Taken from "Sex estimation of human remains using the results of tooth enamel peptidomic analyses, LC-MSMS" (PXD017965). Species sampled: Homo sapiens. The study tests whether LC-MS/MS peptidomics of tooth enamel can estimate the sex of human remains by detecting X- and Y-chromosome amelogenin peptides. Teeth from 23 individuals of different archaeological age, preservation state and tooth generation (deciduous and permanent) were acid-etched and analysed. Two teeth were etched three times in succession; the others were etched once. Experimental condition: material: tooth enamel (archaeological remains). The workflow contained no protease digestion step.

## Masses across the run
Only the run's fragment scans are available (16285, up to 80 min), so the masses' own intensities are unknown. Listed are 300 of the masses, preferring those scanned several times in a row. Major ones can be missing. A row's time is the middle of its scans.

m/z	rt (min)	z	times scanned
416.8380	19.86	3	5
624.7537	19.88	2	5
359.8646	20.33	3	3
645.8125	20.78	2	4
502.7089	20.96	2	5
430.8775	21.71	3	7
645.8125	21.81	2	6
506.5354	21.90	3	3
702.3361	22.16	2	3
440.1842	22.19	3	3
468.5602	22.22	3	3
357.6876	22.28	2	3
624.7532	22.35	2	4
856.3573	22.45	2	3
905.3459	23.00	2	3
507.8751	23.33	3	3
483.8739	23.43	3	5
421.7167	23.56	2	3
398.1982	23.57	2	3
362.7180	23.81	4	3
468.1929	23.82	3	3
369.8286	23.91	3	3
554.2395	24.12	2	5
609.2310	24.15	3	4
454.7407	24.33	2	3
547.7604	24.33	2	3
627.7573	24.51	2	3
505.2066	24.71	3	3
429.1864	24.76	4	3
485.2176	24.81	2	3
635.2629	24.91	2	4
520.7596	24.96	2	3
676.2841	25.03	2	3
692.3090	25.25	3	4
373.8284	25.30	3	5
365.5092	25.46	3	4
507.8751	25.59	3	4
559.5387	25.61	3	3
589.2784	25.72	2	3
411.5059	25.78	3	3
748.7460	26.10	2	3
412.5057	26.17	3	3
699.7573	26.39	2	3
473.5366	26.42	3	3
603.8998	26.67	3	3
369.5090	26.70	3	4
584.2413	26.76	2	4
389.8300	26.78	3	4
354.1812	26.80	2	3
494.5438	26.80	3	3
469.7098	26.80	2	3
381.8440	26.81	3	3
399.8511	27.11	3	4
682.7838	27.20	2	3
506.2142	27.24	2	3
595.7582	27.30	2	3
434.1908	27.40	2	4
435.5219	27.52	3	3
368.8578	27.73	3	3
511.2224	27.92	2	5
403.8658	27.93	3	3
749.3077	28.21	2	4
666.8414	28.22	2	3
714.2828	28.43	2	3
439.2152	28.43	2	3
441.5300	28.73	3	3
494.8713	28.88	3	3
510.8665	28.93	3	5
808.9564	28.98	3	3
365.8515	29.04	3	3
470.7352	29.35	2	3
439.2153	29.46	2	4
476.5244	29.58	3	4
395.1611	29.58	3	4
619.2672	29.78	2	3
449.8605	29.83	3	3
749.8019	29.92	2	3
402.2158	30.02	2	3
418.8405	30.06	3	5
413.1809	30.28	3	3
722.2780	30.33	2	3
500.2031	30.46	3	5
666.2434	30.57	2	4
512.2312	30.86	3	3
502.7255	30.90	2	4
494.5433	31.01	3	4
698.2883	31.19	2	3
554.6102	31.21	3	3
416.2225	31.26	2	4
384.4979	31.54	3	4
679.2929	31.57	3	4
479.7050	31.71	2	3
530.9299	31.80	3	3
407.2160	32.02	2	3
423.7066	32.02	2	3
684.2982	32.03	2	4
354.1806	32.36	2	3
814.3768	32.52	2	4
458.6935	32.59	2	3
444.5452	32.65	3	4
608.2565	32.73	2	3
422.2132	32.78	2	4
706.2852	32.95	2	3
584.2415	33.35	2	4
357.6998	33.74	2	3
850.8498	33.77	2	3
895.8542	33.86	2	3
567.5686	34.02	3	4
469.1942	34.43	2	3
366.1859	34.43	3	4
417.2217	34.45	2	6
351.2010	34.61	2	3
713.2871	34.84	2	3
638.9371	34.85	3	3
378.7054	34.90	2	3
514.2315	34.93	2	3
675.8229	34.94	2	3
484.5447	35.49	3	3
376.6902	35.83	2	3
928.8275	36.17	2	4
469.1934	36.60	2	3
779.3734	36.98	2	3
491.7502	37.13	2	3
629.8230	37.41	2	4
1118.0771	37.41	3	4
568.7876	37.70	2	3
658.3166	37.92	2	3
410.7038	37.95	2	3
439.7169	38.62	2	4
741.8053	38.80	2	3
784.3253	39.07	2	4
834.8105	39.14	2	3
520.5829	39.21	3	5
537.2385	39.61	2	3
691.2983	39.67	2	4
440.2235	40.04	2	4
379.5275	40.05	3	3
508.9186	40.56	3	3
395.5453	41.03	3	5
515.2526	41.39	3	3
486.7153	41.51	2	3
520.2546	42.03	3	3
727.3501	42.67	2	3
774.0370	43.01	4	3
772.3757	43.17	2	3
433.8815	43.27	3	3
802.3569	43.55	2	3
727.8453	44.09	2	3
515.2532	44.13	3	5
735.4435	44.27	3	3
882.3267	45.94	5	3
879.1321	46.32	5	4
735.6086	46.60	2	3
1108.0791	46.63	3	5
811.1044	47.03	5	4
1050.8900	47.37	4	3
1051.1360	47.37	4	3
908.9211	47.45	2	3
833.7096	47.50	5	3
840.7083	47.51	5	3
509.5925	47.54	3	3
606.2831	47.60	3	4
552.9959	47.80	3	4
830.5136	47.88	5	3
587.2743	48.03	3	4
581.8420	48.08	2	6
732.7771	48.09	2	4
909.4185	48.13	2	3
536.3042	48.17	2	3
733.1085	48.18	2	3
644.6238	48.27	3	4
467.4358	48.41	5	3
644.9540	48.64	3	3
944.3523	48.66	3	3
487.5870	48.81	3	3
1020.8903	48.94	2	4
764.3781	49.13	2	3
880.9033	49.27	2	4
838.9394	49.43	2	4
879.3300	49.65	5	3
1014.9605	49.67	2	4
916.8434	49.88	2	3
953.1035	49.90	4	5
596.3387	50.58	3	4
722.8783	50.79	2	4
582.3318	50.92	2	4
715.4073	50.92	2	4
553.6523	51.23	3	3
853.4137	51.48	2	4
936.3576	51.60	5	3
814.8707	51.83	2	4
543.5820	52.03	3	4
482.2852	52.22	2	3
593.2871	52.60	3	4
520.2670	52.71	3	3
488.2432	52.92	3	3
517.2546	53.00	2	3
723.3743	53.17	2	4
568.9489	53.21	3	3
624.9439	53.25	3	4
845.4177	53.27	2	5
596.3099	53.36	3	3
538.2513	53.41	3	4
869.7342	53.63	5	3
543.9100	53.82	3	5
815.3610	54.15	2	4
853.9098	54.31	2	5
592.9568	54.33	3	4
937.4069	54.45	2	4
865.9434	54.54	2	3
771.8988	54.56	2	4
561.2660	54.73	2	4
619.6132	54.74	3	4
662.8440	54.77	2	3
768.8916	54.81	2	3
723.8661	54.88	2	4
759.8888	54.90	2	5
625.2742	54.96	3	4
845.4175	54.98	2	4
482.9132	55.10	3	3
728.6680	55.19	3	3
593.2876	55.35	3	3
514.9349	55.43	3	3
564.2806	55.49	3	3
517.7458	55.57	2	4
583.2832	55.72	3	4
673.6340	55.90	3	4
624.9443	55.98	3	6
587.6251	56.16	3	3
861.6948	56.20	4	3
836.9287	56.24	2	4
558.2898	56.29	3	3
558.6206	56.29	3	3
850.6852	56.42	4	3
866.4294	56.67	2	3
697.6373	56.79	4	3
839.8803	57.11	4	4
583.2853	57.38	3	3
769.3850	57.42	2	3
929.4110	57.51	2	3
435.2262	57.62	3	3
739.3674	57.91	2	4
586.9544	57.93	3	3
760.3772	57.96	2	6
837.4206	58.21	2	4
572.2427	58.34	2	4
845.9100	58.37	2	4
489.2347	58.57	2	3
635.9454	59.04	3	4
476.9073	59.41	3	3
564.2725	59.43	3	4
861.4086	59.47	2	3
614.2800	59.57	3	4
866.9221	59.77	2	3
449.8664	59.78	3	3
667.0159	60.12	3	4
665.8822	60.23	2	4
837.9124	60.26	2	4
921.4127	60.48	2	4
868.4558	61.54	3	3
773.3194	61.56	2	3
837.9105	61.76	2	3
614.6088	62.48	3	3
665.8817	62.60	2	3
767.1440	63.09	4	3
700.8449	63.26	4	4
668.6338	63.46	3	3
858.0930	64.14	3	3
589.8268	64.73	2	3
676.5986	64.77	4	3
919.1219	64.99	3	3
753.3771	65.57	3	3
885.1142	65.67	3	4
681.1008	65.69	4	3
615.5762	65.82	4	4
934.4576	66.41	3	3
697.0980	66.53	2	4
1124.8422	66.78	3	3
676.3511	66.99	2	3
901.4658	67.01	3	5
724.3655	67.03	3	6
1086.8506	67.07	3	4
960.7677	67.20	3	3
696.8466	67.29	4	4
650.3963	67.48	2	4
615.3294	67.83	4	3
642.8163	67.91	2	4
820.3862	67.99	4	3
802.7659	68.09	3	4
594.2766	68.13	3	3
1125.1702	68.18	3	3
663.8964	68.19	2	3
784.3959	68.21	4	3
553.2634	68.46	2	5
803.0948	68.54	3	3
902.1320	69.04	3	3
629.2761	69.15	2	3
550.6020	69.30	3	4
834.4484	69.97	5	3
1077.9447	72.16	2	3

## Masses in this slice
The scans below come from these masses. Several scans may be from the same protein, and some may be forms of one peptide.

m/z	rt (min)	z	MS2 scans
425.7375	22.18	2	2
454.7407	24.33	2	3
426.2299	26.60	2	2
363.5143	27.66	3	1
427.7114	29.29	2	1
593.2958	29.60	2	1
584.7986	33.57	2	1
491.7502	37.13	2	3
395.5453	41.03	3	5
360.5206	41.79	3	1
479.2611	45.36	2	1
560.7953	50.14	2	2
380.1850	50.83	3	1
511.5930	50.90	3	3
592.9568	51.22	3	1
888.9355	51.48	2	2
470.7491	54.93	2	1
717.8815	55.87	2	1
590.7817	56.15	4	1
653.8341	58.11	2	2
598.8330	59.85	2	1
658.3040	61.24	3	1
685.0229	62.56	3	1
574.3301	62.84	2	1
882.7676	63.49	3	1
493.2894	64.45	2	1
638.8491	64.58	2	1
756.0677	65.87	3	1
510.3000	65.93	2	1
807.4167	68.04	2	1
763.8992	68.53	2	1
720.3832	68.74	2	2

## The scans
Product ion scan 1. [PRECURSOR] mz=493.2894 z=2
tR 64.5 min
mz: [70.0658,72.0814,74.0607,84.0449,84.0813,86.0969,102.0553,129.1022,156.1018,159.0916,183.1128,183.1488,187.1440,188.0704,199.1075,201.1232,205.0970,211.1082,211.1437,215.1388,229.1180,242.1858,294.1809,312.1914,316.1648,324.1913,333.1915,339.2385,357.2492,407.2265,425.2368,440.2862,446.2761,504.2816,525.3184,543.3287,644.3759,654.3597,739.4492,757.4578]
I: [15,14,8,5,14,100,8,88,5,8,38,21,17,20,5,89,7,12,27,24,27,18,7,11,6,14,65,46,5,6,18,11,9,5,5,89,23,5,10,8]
Best hit: EVLTPLKW (99%)
Protein: Amelogenin, X isoform (AMELX, Q99217)
Fragment assignments: 205.0970 = y1+, 333.1915 = y2+, 446.2761 = y3+, 543.3287 = y4+, 644.3759 = y5+, 757.4578 = y6+, 229.1180 = b2+, 316.1648 = y2-NH3+, 525.3184 = y4-H2O+, 739.4492 = y6-H2O+, 211.1082 = b2-H2O+, 324.1913 = b3-H2O+, 425.2368 = b4-H2O+, 102.0553 = a1+, 201.1232 = a2+, 183.1488 = internal PL-CO, 187.1440 = internal LT-CO, 199.1075 = internal TP, 211.1437 = internal PL, 215.1388 = internal LT, 242.1858 = internal LK, 294.1809 = internal LTP-H2O, 312.1914 = internal LTP, 339.2385 = internal PLK, 440.2862 = internal TPLK, 70.0658 = P immonium, 72.0814 = V immonium, 74.0607 = T immonium, 84.0449 = E-H2O immonium, 84.0813 = K-NH3 immonium, 86.0969 = L/I immonium, 159.0916 = W immonium

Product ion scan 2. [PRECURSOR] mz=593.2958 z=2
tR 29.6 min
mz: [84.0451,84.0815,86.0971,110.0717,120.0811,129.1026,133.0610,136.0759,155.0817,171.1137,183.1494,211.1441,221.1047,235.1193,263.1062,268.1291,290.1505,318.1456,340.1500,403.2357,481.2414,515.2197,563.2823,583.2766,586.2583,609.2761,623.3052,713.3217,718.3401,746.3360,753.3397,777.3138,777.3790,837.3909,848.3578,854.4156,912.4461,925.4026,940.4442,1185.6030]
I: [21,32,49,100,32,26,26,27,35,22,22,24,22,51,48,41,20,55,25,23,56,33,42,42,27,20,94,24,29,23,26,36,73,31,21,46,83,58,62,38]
Best hit: PPHPGHPGYIN (99%)
Protein: Amelogenin, X isoform (AMELX, Q99217) (or a close relative)
Fragment assignments: 133.0610 = y1+, 563.2823 = y5+, 854.4156 = y8+, 623.3052 = b6+, 777.3790 = b8+, 940.4442 = b9+, 837.3909 = y8-NH3+, 912.4461 = a9+, 318.1456 = internal PGY, 609.2761 = internal PGHPGY, 86.0971 = L/I immonium, 110.0717 = H immonium, 136.0759 = Y immonium

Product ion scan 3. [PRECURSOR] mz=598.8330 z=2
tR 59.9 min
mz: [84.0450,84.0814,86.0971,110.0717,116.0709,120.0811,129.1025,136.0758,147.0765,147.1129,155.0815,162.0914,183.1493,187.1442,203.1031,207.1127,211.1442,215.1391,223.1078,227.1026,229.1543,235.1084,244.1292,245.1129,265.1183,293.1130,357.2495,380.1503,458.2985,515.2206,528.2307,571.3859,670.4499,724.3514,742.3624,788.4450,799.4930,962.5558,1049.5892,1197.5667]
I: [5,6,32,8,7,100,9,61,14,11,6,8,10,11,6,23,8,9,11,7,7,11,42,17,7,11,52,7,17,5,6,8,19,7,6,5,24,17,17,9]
Best hit: FSYEVLTPLK (99%)
Protein: Amelogenin, X isoform (AMELX, Q99217)
Fragment assignments: 147.1129 = y1+, 357.2495 = y3+, 458.2985 = y4+, 571.3859 = y5+, 670.4499 = y6+, 799.4930 = y7+, 962.5558 = y8+, 1049.5892 = y9+, 235.1084 = b2+, 129.1025 = y1-H2O+, 207.1127 = a2+, 183.1493 = internal PL-CO, 187.1442 = internal LT-CO, 211.1442 = internal PL, 215.1391 = internal LT, 265.1183 = internal YE-CO, 293.1130 = internal YE, 84.0450 = E-H2O immonium, 84.0814 = K-NH3 immonium, 86.0971 = L/I immonium, 120.0811 = F immonium, 136.0758 = Y immonium

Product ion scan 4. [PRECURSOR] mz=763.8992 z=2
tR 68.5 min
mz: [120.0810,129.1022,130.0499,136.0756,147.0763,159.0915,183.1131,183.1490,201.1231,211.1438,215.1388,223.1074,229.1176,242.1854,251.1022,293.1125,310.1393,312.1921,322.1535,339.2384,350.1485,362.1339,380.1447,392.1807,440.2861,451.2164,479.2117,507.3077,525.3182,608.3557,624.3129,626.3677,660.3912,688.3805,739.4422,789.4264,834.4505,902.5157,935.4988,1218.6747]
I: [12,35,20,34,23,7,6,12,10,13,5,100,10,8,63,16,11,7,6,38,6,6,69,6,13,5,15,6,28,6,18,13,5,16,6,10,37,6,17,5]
Best hit: SYEVLTPLKWYQ (99%)
Protein: Amelogenin, X isoform (AMELX, Q99217)
Fragment assignments: 147.0763 = y1+, 310.1393 = y2+, 624.3129 = y4+, 834.4505 = y6+, 935.4988 = y7+, 251.1022 = b2+, 380.1447 = b3+, 479.2117 = b4+, 130.0499 = y1-NH3+, 293.1125 = y2-NH3+, 362.1339 = b3-H2O+, 223.1074 = a2+, 451.2164 = a4+, 183.1490 = internal PL-CO, 201.1231 = internal EV-CO, 211.1438 = internal PL, 215.1388 = internal LT, 229.1176 = internal EV, 242.1854 = internal LK, 312.1921 = internal LTP, 322.1535 = internal WY-CO, 339.2384 = internal PLK, 350.1485 = internal WY, 392.1807 = internal YEV, 440.2861 = internal TPLK, 525.3182 = internal PLKW, 688.3805 = internal PLKWY, 136.0756 = Y immonium, 159.0915 = W immonium

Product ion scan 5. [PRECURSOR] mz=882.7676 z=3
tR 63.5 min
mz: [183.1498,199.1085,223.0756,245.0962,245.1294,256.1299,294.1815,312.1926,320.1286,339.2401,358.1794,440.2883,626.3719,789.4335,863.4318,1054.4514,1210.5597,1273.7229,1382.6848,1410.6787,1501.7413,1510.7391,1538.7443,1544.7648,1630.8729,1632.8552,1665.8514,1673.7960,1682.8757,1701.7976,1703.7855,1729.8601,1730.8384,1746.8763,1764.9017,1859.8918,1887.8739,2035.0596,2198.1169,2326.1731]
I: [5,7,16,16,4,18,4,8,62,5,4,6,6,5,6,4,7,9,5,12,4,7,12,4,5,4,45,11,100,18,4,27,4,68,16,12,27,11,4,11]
Best hit: TPLKWYQSIRPPYPSYGYEPM[Oxidation]G (90%)
Protein: Amelogenin, X isoform (AMELX, Q99217)
Fragment assignments: 223.0756 = y2+, 320.1286 = y3+, 199.1085 = b2+, 312.1926 = b3+, 440.2883 = b4+, 626.3719 = b5+, 789.4335 = b6+, 1630.8729 = b13+, 2035.0596 = b17+, 2198.1169 = b18+, 256.1299 = y3-CH4SO+, 294.1815 = b3-H2O+, 339.2401 = internal PLK, 358.1794 = internal PPY

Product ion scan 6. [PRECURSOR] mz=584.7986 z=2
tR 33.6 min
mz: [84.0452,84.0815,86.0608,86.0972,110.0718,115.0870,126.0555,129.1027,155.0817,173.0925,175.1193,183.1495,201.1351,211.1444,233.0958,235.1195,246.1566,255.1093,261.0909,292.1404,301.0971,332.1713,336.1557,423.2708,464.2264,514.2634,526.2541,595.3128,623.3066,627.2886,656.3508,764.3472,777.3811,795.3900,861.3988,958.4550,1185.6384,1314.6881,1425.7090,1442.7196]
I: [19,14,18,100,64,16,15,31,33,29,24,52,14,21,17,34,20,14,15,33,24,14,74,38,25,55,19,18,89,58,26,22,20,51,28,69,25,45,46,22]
Best hit: PLPPHPGHPGY (99%)
Protein: Amelogenin, X isoform (AMELX, Q99217) (or a close relative)
Fragment assignments: 336.1557 = y3+, 627.2886 = y6+, 764.3472 = y7+, 861.3988 = y8+, 958.4550 = y9+, 211.1444 = b2+, 183.1495 = a2+, 292.1404 = internal HPG, 332.1713 = internal PPH, 526.2541 = internal PHPGH, 623.3066 = internal PPHPGH, 86.0972 = L/I immonium, 110.0718 = H immonium

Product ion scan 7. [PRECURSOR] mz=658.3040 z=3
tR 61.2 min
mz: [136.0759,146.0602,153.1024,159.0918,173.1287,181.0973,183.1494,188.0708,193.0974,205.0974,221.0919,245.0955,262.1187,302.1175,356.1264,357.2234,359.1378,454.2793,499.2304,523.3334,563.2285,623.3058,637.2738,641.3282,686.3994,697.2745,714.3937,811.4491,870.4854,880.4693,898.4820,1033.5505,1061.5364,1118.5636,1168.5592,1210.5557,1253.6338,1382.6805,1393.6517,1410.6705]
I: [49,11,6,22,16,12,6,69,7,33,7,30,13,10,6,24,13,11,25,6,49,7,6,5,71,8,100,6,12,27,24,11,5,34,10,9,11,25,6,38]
Best hit: SIRPPYPSYGYEPM[Oxidation]GGW (99%)
Protein: Amelogenin, X isoform (AMELX, Q99217)
Fragment assignments: 205.0974 = y1+, 262.1187 = y2+, 563.2285 = y5+, 357.2234 = b3+, 454.2793 = b4+, 714.3937 = b6+, 811.4491 = b7+, 898.4820 = b8+, 1061.5364 = b9+, 1118.5636 = b10+, 1410.6705 = b12+, 499.2304 = y5-CH4SO+, 880.4693 = b8-H2O+, 1393.6517 = b12-NH3+, 173.1287 = a2+, 686.3994 = a6+, 870.4854 = a8+, 1033.5505 = a9+, 1382.6805 = a12+, 193.0974 = internal YG-CO, 221.0919 = internal YG, 245.0955 = internal PM[Oxidation], 302.1175 = internal PM[Oxidation]G, 359.1378 = internal PM[Oxidation]GG, 136.0759 = Y immonium, 159.0918 = W immonium

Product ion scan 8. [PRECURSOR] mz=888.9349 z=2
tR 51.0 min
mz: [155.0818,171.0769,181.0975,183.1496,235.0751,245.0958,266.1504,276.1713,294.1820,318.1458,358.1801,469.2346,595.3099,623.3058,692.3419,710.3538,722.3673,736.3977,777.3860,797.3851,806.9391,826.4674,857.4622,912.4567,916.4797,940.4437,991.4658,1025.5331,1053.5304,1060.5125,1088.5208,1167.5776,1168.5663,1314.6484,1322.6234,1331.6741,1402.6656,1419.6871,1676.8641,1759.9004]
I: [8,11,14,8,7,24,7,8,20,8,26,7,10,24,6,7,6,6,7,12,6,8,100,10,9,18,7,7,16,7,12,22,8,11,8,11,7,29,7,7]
Best hit: M[Oxidation]PLPPHPGHPGYINFS (90%)
Protein: Amelogenin, X isoform (AMELX, Q99217) (or a close relative)
Fragment assignments: 797.3851 = y7+, 991.4658 = y9+, 1088.5208 = y10+, 1322.6234 = y12+, 1419.6871 = y13+, 245.0958 = b2+, 358.1801 = b3+, 1402.6656 = y13-NH3+, 181.0975 = b2-CH4SO+, 294.1820 = b3-CH4SO+, 916.4797 = b9-CH4SO+, 318.1458 = internal PGY, 623.3058 = internal PPHPGH, 692.3419 = internal PGYINF

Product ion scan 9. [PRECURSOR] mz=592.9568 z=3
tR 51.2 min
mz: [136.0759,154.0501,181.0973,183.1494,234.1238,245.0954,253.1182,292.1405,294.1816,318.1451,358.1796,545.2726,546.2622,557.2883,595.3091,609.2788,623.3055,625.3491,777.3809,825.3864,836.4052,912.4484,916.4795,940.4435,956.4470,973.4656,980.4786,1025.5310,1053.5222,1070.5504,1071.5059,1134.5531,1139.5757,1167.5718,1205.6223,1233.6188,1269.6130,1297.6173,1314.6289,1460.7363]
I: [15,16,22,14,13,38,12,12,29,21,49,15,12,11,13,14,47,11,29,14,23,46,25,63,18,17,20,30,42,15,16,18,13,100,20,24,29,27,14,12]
Best hit: M[Oxidation]PLPPHPGHPGYINFS (90%)
Protein: Amelogenin, X isoform (AMELX, Q99217) (or a close relative)
Fragment assignments: 253.1182 = y2+, 245.0954 = b2+, 358.1796 = b3+, 980.4786 = b9+, 1134.5531 = b11+, 1297.6173 = b12+, 836.4052 = b15++, 181.0973 = b2-CH4SO+, 294.1816 = b3-CH4SO+, 625.3491 = b6-CH4SO+, 916.4795 = b9-CH4SO+, 1070.5504 = b11-CH4SO+, 1233.6188 = b12-CH4SO+, 1460.7363 = b14-CH4SO+, 1269.6130 = a12+, 292.1405 = internal HPG, 318.1451 = internal PGY, 545.2726 = internal PGYIN, 609.2788 = internal PGHPGY, 623.3055 = internal PPHPGH, 136.0759 = Y immonium

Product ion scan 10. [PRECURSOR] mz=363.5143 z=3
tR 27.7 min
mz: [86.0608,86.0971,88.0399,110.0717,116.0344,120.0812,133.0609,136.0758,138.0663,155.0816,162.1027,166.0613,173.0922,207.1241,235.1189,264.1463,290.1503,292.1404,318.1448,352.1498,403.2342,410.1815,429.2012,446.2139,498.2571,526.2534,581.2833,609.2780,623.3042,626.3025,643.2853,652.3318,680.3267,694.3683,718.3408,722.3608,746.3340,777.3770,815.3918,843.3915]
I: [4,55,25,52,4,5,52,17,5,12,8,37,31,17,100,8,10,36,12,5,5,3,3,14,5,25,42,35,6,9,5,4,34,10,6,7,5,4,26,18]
Against scan 2, this peptide measures about 97.06 Da lighter. Recurring here: that scan's y1+. Shifted by that mass: scan 2's b6+ to 526.2534 (b5+ here), b8+ to 680.3267 (b7+ here), b9+ to 843.3915 (b8+ here).
Best hit: PHPGHPGYIN (98%)
Protein: Amelogenin, X isoform (AMELX, Q99217) (or a close relative)
Fragment assignments: 133.0609 = y1+, 235.1189 = b2+, 526.2534 = b5+, 623.3042 = b6+, 680.3267 = b7+, 843.3915 = b8+, 116.0344 = y1-NH3+, 207.1241 = a2+, 498.2571 = a5+, 652.3318 = a7+, 815.3918 = a8+, 155.0816 = internal PG, 292.1404 = internal HPG, 318.1448 = internal PGY, 429.2012 = internal HPGH, 446.2139 = internal PGHPG, 609.2780 = internal PGHPGY, 86.0971 = L/I immonium, 110.0717 = H immonium, 136.0758 = Y immonium

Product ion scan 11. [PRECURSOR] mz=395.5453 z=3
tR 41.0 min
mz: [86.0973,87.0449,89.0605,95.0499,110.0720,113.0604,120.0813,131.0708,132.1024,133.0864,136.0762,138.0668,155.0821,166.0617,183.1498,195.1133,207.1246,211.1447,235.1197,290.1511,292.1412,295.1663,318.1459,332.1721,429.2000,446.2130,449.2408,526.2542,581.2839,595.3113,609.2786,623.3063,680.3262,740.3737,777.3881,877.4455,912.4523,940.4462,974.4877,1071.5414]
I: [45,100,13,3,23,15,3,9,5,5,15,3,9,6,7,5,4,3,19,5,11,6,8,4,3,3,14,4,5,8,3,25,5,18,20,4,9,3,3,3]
Best hit: LPPHPGHPGYI (99%)
Protein: Amelogenin, X isoform (AMELX, Q99217) (or a close relative)
Fragment assignments: 132.1024 = y1+, 295.1663 = y2+, 449.2408 = y4+, 740.3737 = y7+, 974.4877 = y9+, 1071.5414 = y10+, 211.1447 = b2+, 183.1498 = a2+, 292.1412 = internal HPG, 318.1459 = internal PGY, 332.1721 = internal PPH, 429.2000 = internal HPGH, 446.2130 = internal PGHPG, 526.2542 = internal PHPGH, 609.2786 = internal PGHPGY, 623.3063 = internal PPHPGH, 86.0973 = L/I immonium, 110.0720 = H immonium, 136.0762 = Y immonium

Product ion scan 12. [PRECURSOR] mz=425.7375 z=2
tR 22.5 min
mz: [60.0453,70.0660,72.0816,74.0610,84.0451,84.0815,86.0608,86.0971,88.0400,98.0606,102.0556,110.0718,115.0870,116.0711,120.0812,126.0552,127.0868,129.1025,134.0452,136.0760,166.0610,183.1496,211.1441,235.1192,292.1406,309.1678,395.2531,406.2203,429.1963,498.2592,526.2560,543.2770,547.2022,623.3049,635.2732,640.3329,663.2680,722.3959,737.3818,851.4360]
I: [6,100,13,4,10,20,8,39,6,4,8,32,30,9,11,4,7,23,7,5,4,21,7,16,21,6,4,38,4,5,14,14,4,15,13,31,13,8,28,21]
Compared with scan 6, the neutral mass is about 318.12 Da lighter. Moved by the same mass: that scan's y6+ to 309.1678 (y3+ here), y8+ to 543.2770 (y5+ here), y9+ to 640.3329 (y6+ here).
Best hit: LPPHPGHP-[Amidated] (99%)
Protein: Amelogenin, X isoform (AMELX, Q99217) (or a close relative)
Fragment assignments: 115.0870 = y1+, 309.1678 = y3+, 406.2203 = y4+, 543.2770 = y5+, 640.3329 = y6+, 737.3818 = y7+, 211.1441 = b2+, 183.1496 = a2+, 235.1192 = internal PH, 292.1406 = internal HPG, 526.2560 = internal PHPGH, 623.3049 = internal PPHPGH, 70.0660 = P immonium, 86.0971 = L/I immonium, 110.0718 = H immonium

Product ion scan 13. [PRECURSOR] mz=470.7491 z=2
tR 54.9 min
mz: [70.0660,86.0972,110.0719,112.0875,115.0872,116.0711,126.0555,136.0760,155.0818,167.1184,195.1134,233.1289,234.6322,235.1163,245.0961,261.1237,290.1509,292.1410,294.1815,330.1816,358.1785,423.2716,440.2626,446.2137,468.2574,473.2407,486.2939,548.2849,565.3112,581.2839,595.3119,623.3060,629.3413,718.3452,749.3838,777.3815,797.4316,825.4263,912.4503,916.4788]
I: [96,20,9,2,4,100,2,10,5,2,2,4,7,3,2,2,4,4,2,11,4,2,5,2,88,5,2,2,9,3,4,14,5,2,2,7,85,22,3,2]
Best hit: [Gln->pyro-Glu]-QSIRPPYP (98%)
Protein: Amelogenin, X isoform (AMELX, Q99217)
Fragment assignments: 116.0711 = y1+, 473.2407 = y4+, 629.3413 = y5+, 468.2574 = b4+, 234.6322 = b4++, 565.3112 = b5+, 825.4263 = b7+, 261.1237 = y2-H2O+, 358.1785 = y3-H2O+, 548.2849 = b5-NH3+, 440.2626 = a4+, 797.4316 = a7+, 167.1184 = internal PP-CO, 195.1134 = internal PP, 70.0660 = P immonium, 86.0972 = L/I immonium, 112.0875 = R-NH3 immonium, 136.0760 = Y immonium

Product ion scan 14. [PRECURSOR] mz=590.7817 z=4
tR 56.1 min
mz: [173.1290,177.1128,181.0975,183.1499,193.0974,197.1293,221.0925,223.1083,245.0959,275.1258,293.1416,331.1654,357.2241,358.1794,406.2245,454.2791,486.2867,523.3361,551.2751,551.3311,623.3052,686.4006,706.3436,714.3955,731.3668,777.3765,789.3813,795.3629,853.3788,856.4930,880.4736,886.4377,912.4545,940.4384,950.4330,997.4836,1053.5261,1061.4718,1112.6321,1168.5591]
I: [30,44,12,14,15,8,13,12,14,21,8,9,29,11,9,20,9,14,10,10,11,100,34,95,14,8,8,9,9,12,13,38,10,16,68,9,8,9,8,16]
Compared with scan 7, this peptide measures about 387.21 Da heavier. Recurring here: scan 7's b3+, b4+ and b6+. Shifted by that mass: scan 7's y5+ to 950.4330 (y8+ here).
Best hit: SIRPPYPSYGYEPM[Oxidation]GGWLHH (90%)
Protein: Amelogenin, X isoform (AMELX, Q99217)
Fragment assignments: 406.2245 = y3+, 706.3436 = y6+, 853.3788 = y7+, 950.4330 = y8+, 357.2241 = b3+, 454.2791 = b4+, 551.3311 = b5+, 714.3955 = b6+, 275.1258 = y2-H2O+, 789.3813 = y7-CH4SO+, 886.4377 = y8-CH4SO+, 1061.4718 = y9-H2O+, 880.4736 = b8-H2O+, 551.2751 = b10-NH3++, 173.1290 = a2+, 523.3361 = a5+, 686.4006 = a6+, 193.0974 = internal YG-CO, 221.0925 = internal YG, 245.0959 = internal PM[Oxidation], 358.1794 = internal PPY

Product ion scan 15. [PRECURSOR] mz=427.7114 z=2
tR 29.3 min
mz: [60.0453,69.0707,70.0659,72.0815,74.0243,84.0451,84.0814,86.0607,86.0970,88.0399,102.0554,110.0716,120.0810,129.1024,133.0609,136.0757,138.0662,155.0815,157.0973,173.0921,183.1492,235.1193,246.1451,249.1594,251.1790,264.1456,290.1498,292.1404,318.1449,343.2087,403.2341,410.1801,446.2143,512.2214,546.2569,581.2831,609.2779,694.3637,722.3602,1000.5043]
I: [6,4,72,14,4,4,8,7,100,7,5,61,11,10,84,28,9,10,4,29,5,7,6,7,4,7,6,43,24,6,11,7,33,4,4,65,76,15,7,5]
Relative to scan 10, the neutral mass is about 234.11 Da lighter. Recurring here: that scan's y1+. Shifted by that mass: that scan's b5+ to 292.1404 (b3+ here), b7+ to 446.2143 (b5+ here), b8+ to 609.2779 (b6+ here).
Best hit: PGHPGYIN (85%)
Protein: Amelogenin, X isoform (AMELX, Q99217) (or a close relative)
Fragment assignments: 133.0609 = y1+, 246.1451 = y2+, 155.0815 = b2+, 292.1404 = b3+, 446.2143 = b5+, 609.2779 = b6+, 722.3602 = b7+, 546.2569 = y5-NH3+, 264.1456 = a3+, 581.2831 = a6+, 694.3637 = a7+, 235.1193 = internal HP, 318.1449 = internal PGY, 70.0659 = P immonium, 86.0970 = L/I immonium, 110.0716 = H immonium, 136.0757 = Y immonium

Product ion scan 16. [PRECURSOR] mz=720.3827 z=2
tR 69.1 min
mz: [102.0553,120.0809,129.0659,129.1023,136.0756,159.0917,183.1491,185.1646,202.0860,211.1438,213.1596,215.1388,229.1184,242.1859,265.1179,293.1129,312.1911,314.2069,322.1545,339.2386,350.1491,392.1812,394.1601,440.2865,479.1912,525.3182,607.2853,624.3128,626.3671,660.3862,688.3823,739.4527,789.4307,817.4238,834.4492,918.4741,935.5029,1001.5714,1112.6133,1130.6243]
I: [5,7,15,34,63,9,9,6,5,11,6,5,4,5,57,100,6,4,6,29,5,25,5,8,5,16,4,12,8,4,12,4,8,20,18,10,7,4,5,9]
Relative to scan 4, the neutral mass is about 87.03 Da lighter. Recurring here: scan 4's y4+, y6+ and y7+. Shifted by that mass: that scan's b3+ to 293.1129 (b2+ here), b4+ to 392.1812 (b3+ here).
Best hit: YEVLTPLKWYQ (99%)
Protein: Amelogenin, X isoform (AMELX, Q99217)
Fragment assignments: 624.3128 = y4+, 834.4492 = y6+, 935.5029 = y7+, 293.1129 = b2+, 392.1812 = b3+, 1130.6243 = b9+, 129.0659 = y1-H2O+, 479.1912 = y3-NH3+, 607.2853 = y4-NH3+, 817.4238 = y6-NH3+, 918.4741 = y7-NH3+, 1112.6133 = b9-H2O+, 265.1179 = a2+, 183.1491 = internal PL-CO, 185.1646 = internal VL-CO, 211.1438 = internal PL, 213.1596 = internal VL, 215.1388 = internal LT, 229.1184 = internal EV, 242.1859 = internal LK, 312.1911 = internal LTP, 314.2069 = internal VLT, 322.1545 = internal WY-CO, 339.2386 = internal PLK, 350.1491 = internal WY, 440.2865 = internal TPLK, 525.3182 = internal PLKW, 688.3823 = internal PLKWY, 102.0553 = E immonium, 136.0756 = Y immonium, 159.0917 = W immonium

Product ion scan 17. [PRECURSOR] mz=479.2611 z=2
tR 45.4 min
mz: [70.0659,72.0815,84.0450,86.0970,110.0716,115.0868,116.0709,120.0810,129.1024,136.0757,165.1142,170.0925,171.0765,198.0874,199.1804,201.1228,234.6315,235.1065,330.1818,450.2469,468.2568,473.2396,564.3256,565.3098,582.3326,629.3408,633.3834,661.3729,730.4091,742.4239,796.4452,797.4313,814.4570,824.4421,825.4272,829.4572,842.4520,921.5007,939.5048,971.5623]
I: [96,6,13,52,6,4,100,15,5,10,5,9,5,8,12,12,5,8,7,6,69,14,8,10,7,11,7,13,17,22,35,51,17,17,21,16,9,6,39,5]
Against scan 13, the neutral mass is about 17.02 Da heavier. Recurring here: scan 13's y1+, y4+ and y5+. Shifted by that mass: scan 13's b5+ to 582.3326, b7+ to 842.4520.
Best hit: QSIRPPYP (99%)
Protein: Amelogenin, X isoform (AMELX, Q99217)
Fragment assignments: 116.0709 = y1+, 473.2396 = y4+, 629.3408 = y5+, 742.4239 = y6+, 829.4572 = y7+, 582.3326 = b5+, 842.4520 = b7+, 198.0874 = b2-H2O+, 468.2568 = b4-NH3+, 234.6315 = b4-NH3++, 564.3256 = b5-H2O+, 565.3098 = b5-NH3+, 661.3729 = b6-H2O+, 824.4421 = b7-H2O+, 825.4272 = b7-NH3+, 814.4570 = a7+, 201.1228 = internal SI, 70.0659 = P immonium, 84.0450 = Q-NH3 immonium, 86.0970 = L/I immonium, 136.0757 = Y immonium

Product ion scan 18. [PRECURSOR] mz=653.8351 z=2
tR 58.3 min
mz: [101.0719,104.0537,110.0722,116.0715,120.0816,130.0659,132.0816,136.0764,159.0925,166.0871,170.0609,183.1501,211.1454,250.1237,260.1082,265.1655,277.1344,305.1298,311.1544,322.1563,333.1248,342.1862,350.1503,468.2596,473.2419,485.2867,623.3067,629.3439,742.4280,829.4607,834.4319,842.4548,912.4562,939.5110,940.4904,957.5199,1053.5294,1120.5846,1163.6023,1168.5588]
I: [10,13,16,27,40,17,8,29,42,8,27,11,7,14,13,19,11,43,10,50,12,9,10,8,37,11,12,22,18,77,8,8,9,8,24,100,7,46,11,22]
Relative to scan 17, the neutral mass is about 349.15 Da heavier. Recurring here: that scan's y1+, y4+, y5+, y6+ and y7+.
Best hit: WYQSIRPPYP (99%)
Protein: Amelogenin, X isoform (AMELX, Q99217)
Fragment assignments: 116.0715 = y1+, 473.2419 = y4+, 629.3439 = y5+, 742.4280 = y6+, 829.4607 = y7+, 957.5199 = y8+, 1120.5846 = y9+, 350.1503 = b2+, 834.4319 = b6+, 939.5110 = y8-H2O+, 940.4904 = y8-NH3+, 322.1563 = a2+, 485.2867 = internal QSIR, 101.0719 = Q immonium, 136.0764 = Y immonium, 159.0925 = W immonium

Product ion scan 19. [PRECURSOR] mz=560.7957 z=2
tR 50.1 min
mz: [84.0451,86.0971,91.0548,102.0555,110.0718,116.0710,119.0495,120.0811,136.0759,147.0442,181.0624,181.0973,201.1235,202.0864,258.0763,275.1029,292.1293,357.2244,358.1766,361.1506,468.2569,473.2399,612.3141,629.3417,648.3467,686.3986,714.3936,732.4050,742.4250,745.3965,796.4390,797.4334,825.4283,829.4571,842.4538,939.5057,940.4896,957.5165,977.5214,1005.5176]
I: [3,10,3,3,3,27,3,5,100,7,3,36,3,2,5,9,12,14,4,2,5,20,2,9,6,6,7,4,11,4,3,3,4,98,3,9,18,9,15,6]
Compared with scan 17, this peptide measures about 163.07 Da heavier. Shared peaks include scan 17's y1+, y4+, y5+, y6+ and y7+. Moved by the same mass: scan 17's b5+ to 745.3965 (b6+ here), b7+ to 1005.5176 (b8+ here).
Best hit: YQSIRPPYP (99%)
Protein: Amelogenin, X isoform (AMELX, Q99217)
Fragment assignments: 116.0710 = y1+, 473.2399 = y4+, 629.3417 = y5+, 742.4250 = y6+, 829.4571 = y7+, 957.5165 = y8+, 292.1293 = b2+, 648.3467 = b5+, 745.3965 = b6+, 842.4538 = b7+, 1005.5176 = b8+, 358.1766 = y3-H2O+, 612.3141 = y5-NH3+, 939.5057 = y8-H2O+, 940.4896 = y8-NH3+, 275.1029 = b2-NH3+, 361.1506 = b3-H2O+, 825.4283 = b7-NH3+, 977.5214 = a8+, 201.1235 = internal SI, 357.2244 = internal SIR, 84.0451 = Q-NH3 immonium, 86.0971 = L/I immonium, 136.0759 = Y immonium

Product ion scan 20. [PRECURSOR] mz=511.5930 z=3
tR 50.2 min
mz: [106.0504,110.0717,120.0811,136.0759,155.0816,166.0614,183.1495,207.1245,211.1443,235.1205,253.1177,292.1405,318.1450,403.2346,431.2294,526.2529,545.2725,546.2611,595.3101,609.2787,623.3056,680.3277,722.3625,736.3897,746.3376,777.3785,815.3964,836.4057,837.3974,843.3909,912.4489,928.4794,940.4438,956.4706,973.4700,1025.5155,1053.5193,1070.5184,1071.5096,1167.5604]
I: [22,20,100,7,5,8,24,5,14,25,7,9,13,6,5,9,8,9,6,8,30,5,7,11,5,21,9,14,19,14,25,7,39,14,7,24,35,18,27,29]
Against scan 9, this peptide measures about 244.09 Da lighter. The peaks in common include scan 9's y2+. Shifted by that mass: scan 9's b9+ to 736.3897 (b7+ here), b12+ to 1053.5193 (b10+ here).
Best hit: LPPHPGHPGYINFS (90%)
Protein: Amelogenin, X isoform (AMELX, Q99217) (or a close relative)
Fragment assignments: 106.0504 = y1+, 253.1177 = y2+, 211.1443 = b2+, 736.3897 = b7+, 1053.5193 = b10+, 973.4700 = y9-H2O+, 1070.5184 = y10-H2O+, 1071.5096 = y10-NH3+, 183.1495 = a2+, 155.0816 = internal PG, 207.1245 = internal PH-CO, 235.1205 = internal PH, 292.1405 = internal HPG, 318.1450 = internal PGY, 431.2294 = internal PGYI, 526.2529 = internal PHPGH, 545.2725 = internal PGYIN, 609.2787 = internal PGHPGY, 623.3056 = internal PPHPGH, 110.0717 = H immonium, 120.0811 = F immonium, 136.0759 = Y immonium

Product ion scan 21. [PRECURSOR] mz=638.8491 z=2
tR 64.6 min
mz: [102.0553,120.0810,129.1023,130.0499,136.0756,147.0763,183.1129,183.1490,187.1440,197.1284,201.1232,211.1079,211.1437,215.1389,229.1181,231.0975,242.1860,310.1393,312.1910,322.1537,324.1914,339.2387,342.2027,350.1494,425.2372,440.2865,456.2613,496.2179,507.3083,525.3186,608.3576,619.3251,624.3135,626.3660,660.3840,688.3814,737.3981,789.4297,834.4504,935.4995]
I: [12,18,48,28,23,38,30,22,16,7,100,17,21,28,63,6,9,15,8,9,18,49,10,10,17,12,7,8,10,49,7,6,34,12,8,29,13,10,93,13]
Relative to scan 16, this peptide measures about 163.07 Da lighter. The peaks in common include scan 16's y4+, y6+ and y7+. Moved by the same mass: scan 16's b3+ to 229.1181 (b2+ here).
Best hit: EVLTPLKWYQ (99%)
Protein: Amelogenin, X isoform (AMELX, Q99217)
Fragment assignments: 147.0763 = y1+, 310.1393 = y2+, 496.2179 = y3+, 624.3135 = y4+, 737.3981 = y5+, 834.4504 = y6+, 935.4995 = y7+, 229.1181 = b2+, 342.2027 = b3+, 130.0499 = y1-NH3+, 211.1079 = b2-H2O+, 324.1914 = b3-H2O+, 425.2372 = b4-H2O+, 102.0553 = a1+, 201.1232 = a2+, 183.1490 = internal PL-CO, 187.1440 = internal LT-CO, 197.1284 = internal LT-H2O, 211.1437 = internal PL, 215.1389 = internal LT, 242.1860 = internal LK, 312.1910 = internal LTP, 322.1537 = internal WY-CO, 339.2387 = internal PLK, 350.1494 = internal WY, 440.2865 = internal TPLK, 525.3186 = internal PLKW, 688.3814 = internal PLKWY, 136.0756 = Y immonium

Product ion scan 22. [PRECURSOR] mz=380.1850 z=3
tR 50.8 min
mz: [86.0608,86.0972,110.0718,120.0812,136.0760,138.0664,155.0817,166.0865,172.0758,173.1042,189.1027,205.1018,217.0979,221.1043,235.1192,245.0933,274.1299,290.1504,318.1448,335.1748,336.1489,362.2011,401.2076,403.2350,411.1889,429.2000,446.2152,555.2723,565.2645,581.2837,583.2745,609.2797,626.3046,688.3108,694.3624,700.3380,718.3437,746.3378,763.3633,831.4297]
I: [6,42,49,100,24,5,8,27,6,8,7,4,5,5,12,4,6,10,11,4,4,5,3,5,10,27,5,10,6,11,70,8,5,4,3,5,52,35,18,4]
Best hit: HPGHPGYINF (99%)
Protein: Amelogenin, X isoform (AMELX, Q99217) (or a close relative)
Fragment assignments: 166.0865 = y1+, 235.1192 = b2+, 429.2000 = b4+, 583.2745 = b6+, 746.3378 = b7+, 274.1299 = b3-H2O+, 411.1889 = b4-H2O+, 565.2645 = b6-H2O+, 401.2076 = a4+, 718.3437 = a7+, 155.0817 = internal PG, 318.1448 = internal PGY, 446.2152 = internal PGHPG, 609.2797 = internal PGHPGY, 86.0972 = L/I immonium, 110.0718 = H immonium, 120.0812 = F immonium, 136.0760 = Y immonium

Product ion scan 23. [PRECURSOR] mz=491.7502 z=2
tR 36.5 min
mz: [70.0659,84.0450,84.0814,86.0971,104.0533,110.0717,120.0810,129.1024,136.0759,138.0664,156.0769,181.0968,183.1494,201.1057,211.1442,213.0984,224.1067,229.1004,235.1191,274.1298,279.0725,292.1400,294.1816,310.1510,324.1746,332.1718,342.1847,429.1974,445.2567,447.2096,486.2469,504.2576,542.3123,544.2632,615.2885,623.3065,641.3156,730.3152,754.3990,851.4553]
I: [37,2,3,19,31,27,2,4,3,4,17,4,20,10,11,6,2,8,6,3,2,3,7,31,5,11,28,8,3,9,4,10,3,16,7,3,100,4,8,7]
Best hit: MPLPPHPGH (99%)
Protein: Amelogenin, X isoform (AMELX, Q99217) (or a close relative)
Fragment assignments: 156.0769 = y1+, 213.0984 = y2+, 310.1510 = y3+, 447.2096 = y4+, 224.1067 = y4++, 544.2632 = y5+, 641.3156 = y6+, 754.3990 = y7+, 851.4553 = y8+, 229.1004 = b2+, 342.1847 = b3+, 138.0664 = y1-H2O+, 292.1400 = y3-H2O+, 429.1974 = y4-H2O+, 324.1746 = b3-H2O+, 201.1057 = a2+, 183.1494 = internal PL-CO, 211.1442 = internal PL, 235.1191 = internal PH, 332.1718 = internal PPH, 445.2567 = internal LPPH, 486.2469 = internal PPHPG, 542.3123 = internal PLPPH, 70.0659 = P immonium, 86.0971 = L/I immonium, 104.0533 = M immonium, 110.0717 = H immonium

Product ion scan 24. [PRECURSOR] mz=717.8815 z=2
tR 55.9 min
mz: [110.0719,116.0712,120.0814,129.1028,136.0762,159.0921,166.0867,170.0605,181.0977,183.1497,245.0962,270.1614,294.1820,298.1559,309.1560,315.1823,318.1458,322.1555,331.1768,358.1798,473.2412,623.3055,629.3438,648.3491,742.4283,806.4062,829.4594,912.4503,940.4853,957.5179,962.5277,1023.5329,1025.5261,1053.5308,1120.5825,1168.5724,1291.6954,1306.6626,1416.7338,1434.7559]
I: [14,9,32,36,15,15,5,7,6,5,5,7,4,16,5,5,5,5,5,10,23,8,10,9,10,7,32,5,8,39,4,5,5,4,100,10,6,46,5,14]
Against scan 18, the neutral mass is about 128.09 Da heavier. The peaks in common include that scan's y1+, y4+, y5+, y6+, y7+, y8+ and y9+. Shifted by that mass: that scan's b6+ to 962.5277 (b7+ here).
Best hit: KWYQSIRPPYP (99%)
Protein: Amelogenin, X isoform (AMELX, Q99217)
Fragment assignments: 116.0712 = y1+, 473.2412 = y4+, 629.3438 = y5+, 742.4283 = y6+, 829.4594 = y7+, 957.5179 = y8+, 1120.5825 = y9+, 1306.6626 = y10+, 315.1823 = b2+, 962.5277 = b7+, 358.1798 = y3-H2O+, 940.4853 = y8-NH3+, 298.1559 = b2-NH3+, 1434.7559 = prec+, 136.0762 = Y immonium, 159.0921 = W immonium

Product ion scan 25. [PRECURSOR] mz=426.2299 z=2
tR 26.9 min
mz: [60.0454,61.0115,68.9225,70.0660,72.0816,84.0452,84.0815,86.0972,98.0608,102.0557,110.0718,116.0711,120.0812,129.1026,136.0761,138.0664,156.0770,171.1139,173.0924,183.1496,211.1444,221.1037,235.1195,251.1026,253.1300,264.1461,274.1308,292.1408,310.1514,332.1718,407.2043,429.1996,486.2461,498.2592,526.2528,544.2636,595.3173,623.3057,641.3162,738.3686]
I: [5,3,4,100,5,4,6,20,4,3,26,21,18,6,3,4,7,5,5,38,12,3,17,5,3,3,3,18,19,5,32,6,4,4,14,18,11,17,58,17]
Compared with scan 12, this peptide measures about 0.98 Da heavier. Shared peaks include scan 12's b2+. Shifted by that mass: scan 12's y1+ to 116.0711, y3+ to 310.1514, y4+ to 407.2043, y5+ to 544.2636, y6+ to 641.3162.
Best hit: LPPHPGHP (95%)
Protein: Amelogenin, X isoform (AMELX, Q99217) (or a close relative)
Fragment assignments: 116.0711 = y1+, 253.1300 = y2+, 310.1514 = y3+, 407.2043 = y4+, 544.2636 = y5+, 641.3162 = y6+, 738.3686 = y7+, 211.1444 = b2+, 98.0608 = y1-H2O+, 235.1195 = y2-H2O+, 292.1408 = y3-H2O+, 183.1496 = a2+, 332.1718 = internal PPH, 429.1996 = internal HPGH, 486.2461 = internal PPHPG, 526.2528 = internal PHPGH, 623.3057 = internal PPHPGH, 70.0660 = P immonium, 86.0972 = L/I immonium, 110.0718 = H immonium

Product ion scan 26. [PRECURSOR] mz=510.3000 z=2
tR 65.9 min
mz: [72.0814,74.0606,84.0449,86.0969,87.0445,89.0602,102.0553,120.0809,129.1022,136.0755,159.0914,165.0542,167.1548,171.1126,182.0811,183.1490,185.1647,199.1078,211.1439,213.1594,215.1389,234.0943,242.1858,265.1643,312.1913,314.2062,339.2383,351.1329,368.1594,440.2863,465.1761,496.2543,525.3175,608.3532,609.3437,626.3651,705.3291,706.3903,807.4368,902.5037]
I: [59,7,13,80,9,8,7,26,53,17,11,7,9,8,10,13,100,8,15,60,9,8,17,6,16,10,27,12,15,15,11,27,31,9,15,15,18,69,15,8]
Best hit: VLTPLKWY (99%)
Protein: Amelogenin, X isoform (AMELX, Q99217) (or a close relative)
Fragment assignments: 182.0811 = y1+, 368.1594 = y2+, 496.2543 = y3+, 609.3437 = y4+, 706.3903 = y5+, 807.4368 = y6+, 213.1594 = b2+, 314.2062 = b3+, 902.5037 = y7-H2O+, 185.1647 = a2+, 171.1126 = internal TP-CO, 183.1490 = internal PL-CO, 199.1078 = internal TP, 211.1439 = internal PL, 215.1389 = internal LT, 242.1858 = internal LK, 312.1913 = internal LTP, 339.2383 = internal PLK, 440.2863 = internal TPLK, 525.3175 = internal PLKW, 72.0814 = V immonium, 74.0606 = T immonium, 86.0969 = L/I immonium, 136.0755 = Y immonium, 159.0914 = W immonium

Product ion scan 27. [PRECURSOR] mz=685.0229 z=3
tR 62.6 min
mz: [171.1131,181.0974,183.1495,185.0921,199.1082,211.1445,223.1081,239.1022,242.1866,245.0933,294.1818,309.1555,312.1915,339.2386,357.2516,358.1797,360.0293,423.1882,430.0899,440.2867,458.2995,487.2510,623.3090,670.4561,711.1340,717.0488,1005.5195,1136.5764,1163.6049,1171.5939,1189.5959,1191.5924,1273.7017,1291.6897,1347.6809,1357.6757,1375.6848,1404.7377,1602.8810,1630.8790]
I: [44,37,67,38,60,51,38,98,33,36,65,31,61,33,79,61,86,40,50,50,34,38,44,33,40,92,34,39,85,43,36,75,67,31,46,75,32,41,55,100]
Relative to scan 5, this peptide measures about 593.23 Da lighter. Shared peaks include that scan's b2+, b3+, b4+ and b13+.
Best hit: TPLKWYQSIRPPYPSYG (90%)
Protein: Amelogenin, X isoform (AMELX, Q99217)
Fragment assignments: 239.1022 = y2+, 423.1882 = y4+, 1136.5764 = y10+, 199.1082 = b2+, 312.1915 = b3+, 440.2867 = b4+, 1273.7017 = b10+, 1630.8790 = b13+, 181.0974 = b2-H2O+, 294.1818 = b3-H2O+, 171.1131 = a2+, 1602.8810 = a13+, 339.2386 = internal PLK

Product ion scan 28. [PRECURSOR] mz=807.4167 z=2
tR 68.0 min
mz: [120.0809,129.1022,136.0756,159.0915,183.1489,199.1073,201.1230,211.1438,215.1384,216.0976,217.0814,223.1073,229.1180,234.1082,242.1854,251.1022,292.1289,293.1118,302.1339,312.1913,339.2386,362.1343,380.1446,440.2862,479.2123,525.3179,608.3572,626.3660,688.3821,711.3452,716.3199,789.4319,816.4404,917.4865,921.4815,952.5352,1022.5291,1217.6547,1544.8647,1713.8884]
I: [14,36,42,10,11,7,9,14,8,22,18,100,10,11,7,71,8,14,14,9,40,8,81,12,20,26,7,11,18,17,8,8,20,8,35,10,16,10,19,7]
Against scan 4, the neutral mass is about 87.04 Da heavier. The peaks in common include scan 4's b2+, b3+ and b4+. Moved by the same mass: that scan's y1+ to 234.1082 (y2+ here), y4+ to 711.3452 (y5+ here), y6+ to 921.4815 (y7+ here), y7+ to 1022.5291 (y8+ here).
Best hit: SYEVLTPLKWYQS (99%)
Protein: Amelogenin, X isoform (AMELX, Q99217)
Fragment assignments: 234.1082 = y2+, 711.3452 = y5+, 921.4815 = y7+, 1022.5291 = y8+, 251.1022 = b2+, 380.1446 = b3+, 479.2123 = b4+, 1217.6547 = b10+, 216.0976 = y2-H2O+, 217.0814 = y2-NH3+, 362.1343 = b3-H2O+, 223.1073 = a2+, 183.1489 = internal PL-CO, 199.1073 = internal TP, 201.1230 = internal EV-CO, 211.1438 = internal PL, 215.1384 = internal LT, 229.1180 = internal EV, 242.1854 = internal LK, 292.1289 = internal YQ, 293.1118 = internal YE, 312.1913 = internal LTP, 339.2386 = internal PLK, 440.2862 = internal TPLK, 525.3179 = internal PLKW, 688.3821 = internal PLKWY, 816.4404 = internal PLKWYQ, 136.0756 = Y immonium, 159.0915 = W immonium

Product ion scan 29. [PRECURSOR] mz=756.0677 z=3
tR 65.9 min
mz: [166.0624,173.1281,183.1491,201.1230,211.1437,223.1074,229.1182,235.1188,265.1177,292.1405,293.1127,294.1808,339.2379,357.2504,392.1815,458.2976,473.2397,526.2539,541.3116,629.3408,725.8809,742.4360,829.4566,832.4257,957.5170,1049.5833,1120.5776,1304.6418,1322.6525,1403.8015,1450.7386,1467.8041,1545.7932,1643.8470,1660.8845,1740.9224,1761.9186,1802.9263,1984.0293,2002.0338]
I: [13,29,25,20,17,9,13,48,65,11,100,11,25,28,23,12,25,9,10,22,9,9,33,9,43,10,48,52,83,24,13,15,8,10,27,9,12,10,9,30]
Relative to scan 3, this peptide measures about 1069.53 Da heavier. Shared peaks include that scan's y3+, y4+ and y9+.
Best hit: PHPGHPGYINFSYEVLTPLK (90%)
Protein: Amelogenin, X isoform (AMELX, Q99217)
Fragment assignments: 357.2504 = y3+, 458.2976 = y4+, 1049.5833 = y9+, 1740.9224 = y15+, 235.1188 = b2+, 526.2539 = b5+, 339.2379 = y3-H2O+

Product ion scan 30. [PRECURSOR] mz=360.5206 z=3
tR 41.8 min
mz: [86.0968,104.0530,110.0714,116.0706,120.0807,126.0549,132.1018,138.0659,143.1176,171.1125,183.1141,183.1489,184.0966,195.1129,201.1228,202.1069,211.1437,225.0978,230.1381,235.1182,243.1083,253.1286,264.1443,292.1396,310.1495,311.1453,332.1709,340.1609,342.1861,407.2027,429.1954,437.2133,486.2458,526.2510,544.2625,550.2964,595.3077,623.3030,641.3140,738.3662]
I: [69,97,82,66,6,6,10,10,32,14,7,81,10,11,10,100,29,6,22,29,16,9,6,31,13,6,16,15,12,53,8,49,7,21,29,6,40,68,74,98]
Compared with scan 23, this peptide measures about 97.05 Da heavier. Shared peaks include that scan's b3+. Moved by the same mass: that scan's y1+ to 253.1286 (y2+ here), y2+ to 310.1495 (y3+ here), y3+ to 407.2027 (y4+ here), y4+ to 544.2625 (y5+ here), y5+ to 641.3140 (y6+ here).
Best hit: MPLPPHPGHP (99%)
Protein: Amelogenin, X isoform (AMELX, Q99217) (or a close relative)
Fragment assignments: 116.0706 = y1+, 253.1286 = y2+, 310.1495 = y3+, 407.2027 = y4+, 544.2625 = y5+, 641.3140 = y6+, 738.3662 = y7+, 342.1861 = b3+, 235.1182 = y2-H2O+, 292.1396 = y3-H2O+, 183.1489 = internal PL-CO, 195.1129 = internal PP, 211.1437 = internal PL, 332.1709 = internal PPH, 429.1954 = internal HPGH, 486.2458 = internal PPHPG, 526.2510 = internal PHPGH, 623.3030 = internal PPHPGH, 86.0968 = L/I immonium, 104.0530 = M immonium, 110.0714 = H immonium

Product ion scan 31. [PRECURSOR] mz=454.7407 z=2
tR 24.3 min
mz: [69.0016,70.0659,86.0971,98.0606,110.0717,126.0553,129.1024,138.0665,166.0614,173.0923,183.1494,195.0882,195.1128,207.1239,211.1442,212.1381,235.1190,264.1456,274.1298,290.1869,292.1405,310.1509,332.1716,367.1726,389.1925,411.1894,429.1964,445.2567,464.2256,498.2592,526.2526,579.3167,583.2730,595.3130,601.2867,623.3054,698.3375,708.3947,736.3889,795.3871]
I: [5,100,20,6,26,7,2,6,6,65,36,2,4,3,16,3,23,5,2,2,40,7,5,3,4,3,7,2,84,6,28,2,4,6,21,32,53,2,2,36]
Compared with scan 25, the neutral mass is about 57.02 Da heavier. Shared peaks include that scan's b2+. Moved by the same mass: scan 25's y1+ to 173.0923 (y2+ here), y2+ to 310.1509 (y3+ here), y3+ to 367.1726 (y4+ here), y4+ to 464.2256 (y5+ here), y5+ to 601.2867 (y6+ here).
Best hit: LPPHPGHPG (99%)
Protein: Amelogenin, X isoform (AMELX, Q99217) (or a close relative)
Fragment assignments: 173.0923 = y2+, 310.1509 = y3+, 367.1726 = y4+, 464.2256 = y5+, 601.2867 = y6+, 698.3375 = y7+, 795.3871 = y8+, 211.1442 = b2+, 445.2567 = b4+, 736.3889 = b7+, 292.1405 = y3-H2O+, 290.1869 = b3-H2O+, 183.1494 = a2+, 708.3947 = a7+, 195.0882 = internal GH, 195.1128 = internal PP, 207.1239 = internal PH-CO, 235.1190 = internal PH, 332.1716 = internal PPH, 389.1925 = internal PHPG, 429.1964 = internal HPGH, 526.2526 = internal PHPGH, 623.3054 = internal PPHPGH, 70.0659 = P immonium, 86.0971 = L/I immonium, 110.0717 = H immonium

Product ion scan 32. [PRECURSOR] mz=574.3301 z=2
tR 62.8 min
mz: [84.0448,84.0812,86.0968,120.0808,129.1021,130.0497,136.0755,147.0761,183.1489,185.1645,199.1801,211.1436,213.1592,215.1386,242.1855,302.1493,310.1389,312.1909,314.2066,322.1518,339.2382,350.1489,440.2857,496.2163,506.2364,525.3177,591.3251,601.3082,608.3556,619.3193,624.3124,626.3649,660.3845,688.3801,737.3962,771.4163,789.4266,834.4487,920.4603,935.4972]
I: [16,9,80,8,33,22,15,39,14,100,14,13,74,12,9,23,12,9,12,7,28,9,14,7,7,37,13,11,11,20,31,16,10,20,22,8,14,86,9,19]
Against scan 26, this peptide measures about 128.06 Da heavier. The peaks in common include scan 26's b2+ and b3+. Shifted by that mass: scan 26's y1+ to 310.1389 (y2+ here), y2+ to 496.2163 (y3+ here), y3+ to 624.3124 (y4+ here), y4+ to 737.3962 (y5+ here), y5+ to 834.4487 (y6+ here).
Best hit: VLTPLKWYQ (99%)
Protein: Amelogenin, X isoform (AMELX, Q99217) (or a close relative)
Fragment assignments: 147.0761 = y1+, 310.1389 = y2+, 496.2163 = y3+, 624.3124 = y4+, 737.3962 = y5+, 834.4487 = y6+, 935.4972 = y7+, 213.1592 = b2+, 314.2066 = b3+, 130.0497 = y1-NH3+, 185.1645 = a2+, 183.1489 = internal PL-CO, 211.1436 = internal PL, 215.1386 = internal LT, 242.1855 = internal LK, 312.1909 = internal LTP, 322.1518 = internal WY-CO, 339.2382 = internal PLK, 350.1489 = internal WY, 440.2857 = internal TPLK, 525.3177 = internal PLKW, 591.3251 = internal LKWY, 688.3801 = internal PLKWY, 84.0448 = Q-NH3 immonium, 84.0812 = K-NH3 immonium, 86.0968 = L/I immonium, 136.0755 = Y immonium

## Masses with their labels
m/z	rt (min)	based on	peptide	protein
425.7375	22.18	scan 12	LPPHPGHP-[Amidated]	AMELX (or a close relative)
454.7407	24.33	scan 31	LPPHPGHPG	AMELX (or a close relative)
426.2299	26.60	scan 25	LPPHPGHP	AMELX (or a close relative)
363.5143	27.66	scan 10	PHPGHPGYIN	AMELX (or a close relative)
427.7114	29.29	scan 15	PGHPGYIN	AMELX (or a close relative)
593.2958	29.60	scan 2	PPHPGHPGYIN	AMELX (or a close relative)
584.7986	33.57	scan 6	PLPPHPGHPGY	AMELX (or a close relative)
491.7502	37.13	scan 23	MPLPPHPGH	AMELX (or a close relative)
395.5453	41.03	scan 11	LPPHPGHPGYI	AMELX (or a close relative)
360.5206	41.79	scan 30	MPLPPHPGHP	AMELX (or a close relative)
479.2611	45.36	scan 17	QSIRPPYP	AMELX
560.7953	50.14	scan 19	YQSIRPPYP	AMELX
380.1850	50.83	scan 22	HPGHPGYINF	AMELX (or a close relative)
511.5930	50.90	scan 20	LPPHPGHPGYINFS	AMELX (or a close relative)
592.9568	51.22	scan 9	M[Oxidation]PLPPHPGHPGYINFS	AMELX (or a close relative)
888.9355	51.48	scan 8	M[Oxidation]PLPPHPGHPGYINFS	AMELX (or a close relative)
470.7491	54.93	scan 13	[Gln->pyro-Glu]-QSIRPPYP	AMELX
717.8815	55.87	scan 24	KWYQSIRPPYP	AMELX
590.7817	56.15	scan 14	SIRPPYPSYGYEPM[Oxidation]GGWLHH	AMELX
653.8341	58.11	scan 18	WYQSIRPPYP	AMELX
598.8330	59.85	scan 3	FSYEVLTPLK	AMELX
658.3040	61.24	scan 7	SIRPPYPSYGYEPM[Oxidation]GGW	AMELX
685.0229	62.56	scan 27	TPLKWYQSIRPPYPSYG	AMELX
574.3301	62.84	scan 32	VLTPLKWYQ	AMELX (or a close relative)
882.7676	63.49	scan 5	TPLKWYQSIRPPYPSYGYEPM[Oxidation]G	AMELX
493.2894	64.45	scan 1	EVLTPLKW	AMELX
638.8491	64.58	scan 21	EVLTPLKWYQ	AMELX
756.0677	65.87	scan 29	PHPGHPGYINFSYEVLTPLK	AMELX
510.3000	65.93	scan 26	VLTPLKWY	AMELX (or a close relative)
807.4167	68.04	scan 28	SYEVLTPLKWYQS	AMELX
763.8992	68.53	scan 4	SYEVLTPLKWYQ	AMELX
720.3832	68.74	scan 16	YEVLTPLKWYQ	AMELX

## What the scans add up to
- Scans 1, 2, 3, 4, 5, 6, 7, 8, 9, 10, 11, 12, 13, 14, 15, 16, 17, 18, 19, 20, 21, 22, 23, 24, 25, 26, 27, 28, 29, 30, 31 and 32: 29 peptides of Amelogenin, X isoform (AMELX, Q99217). These scans cover residues 17-63 of its 191 residues. 14 of the peptides could also come from a close relative.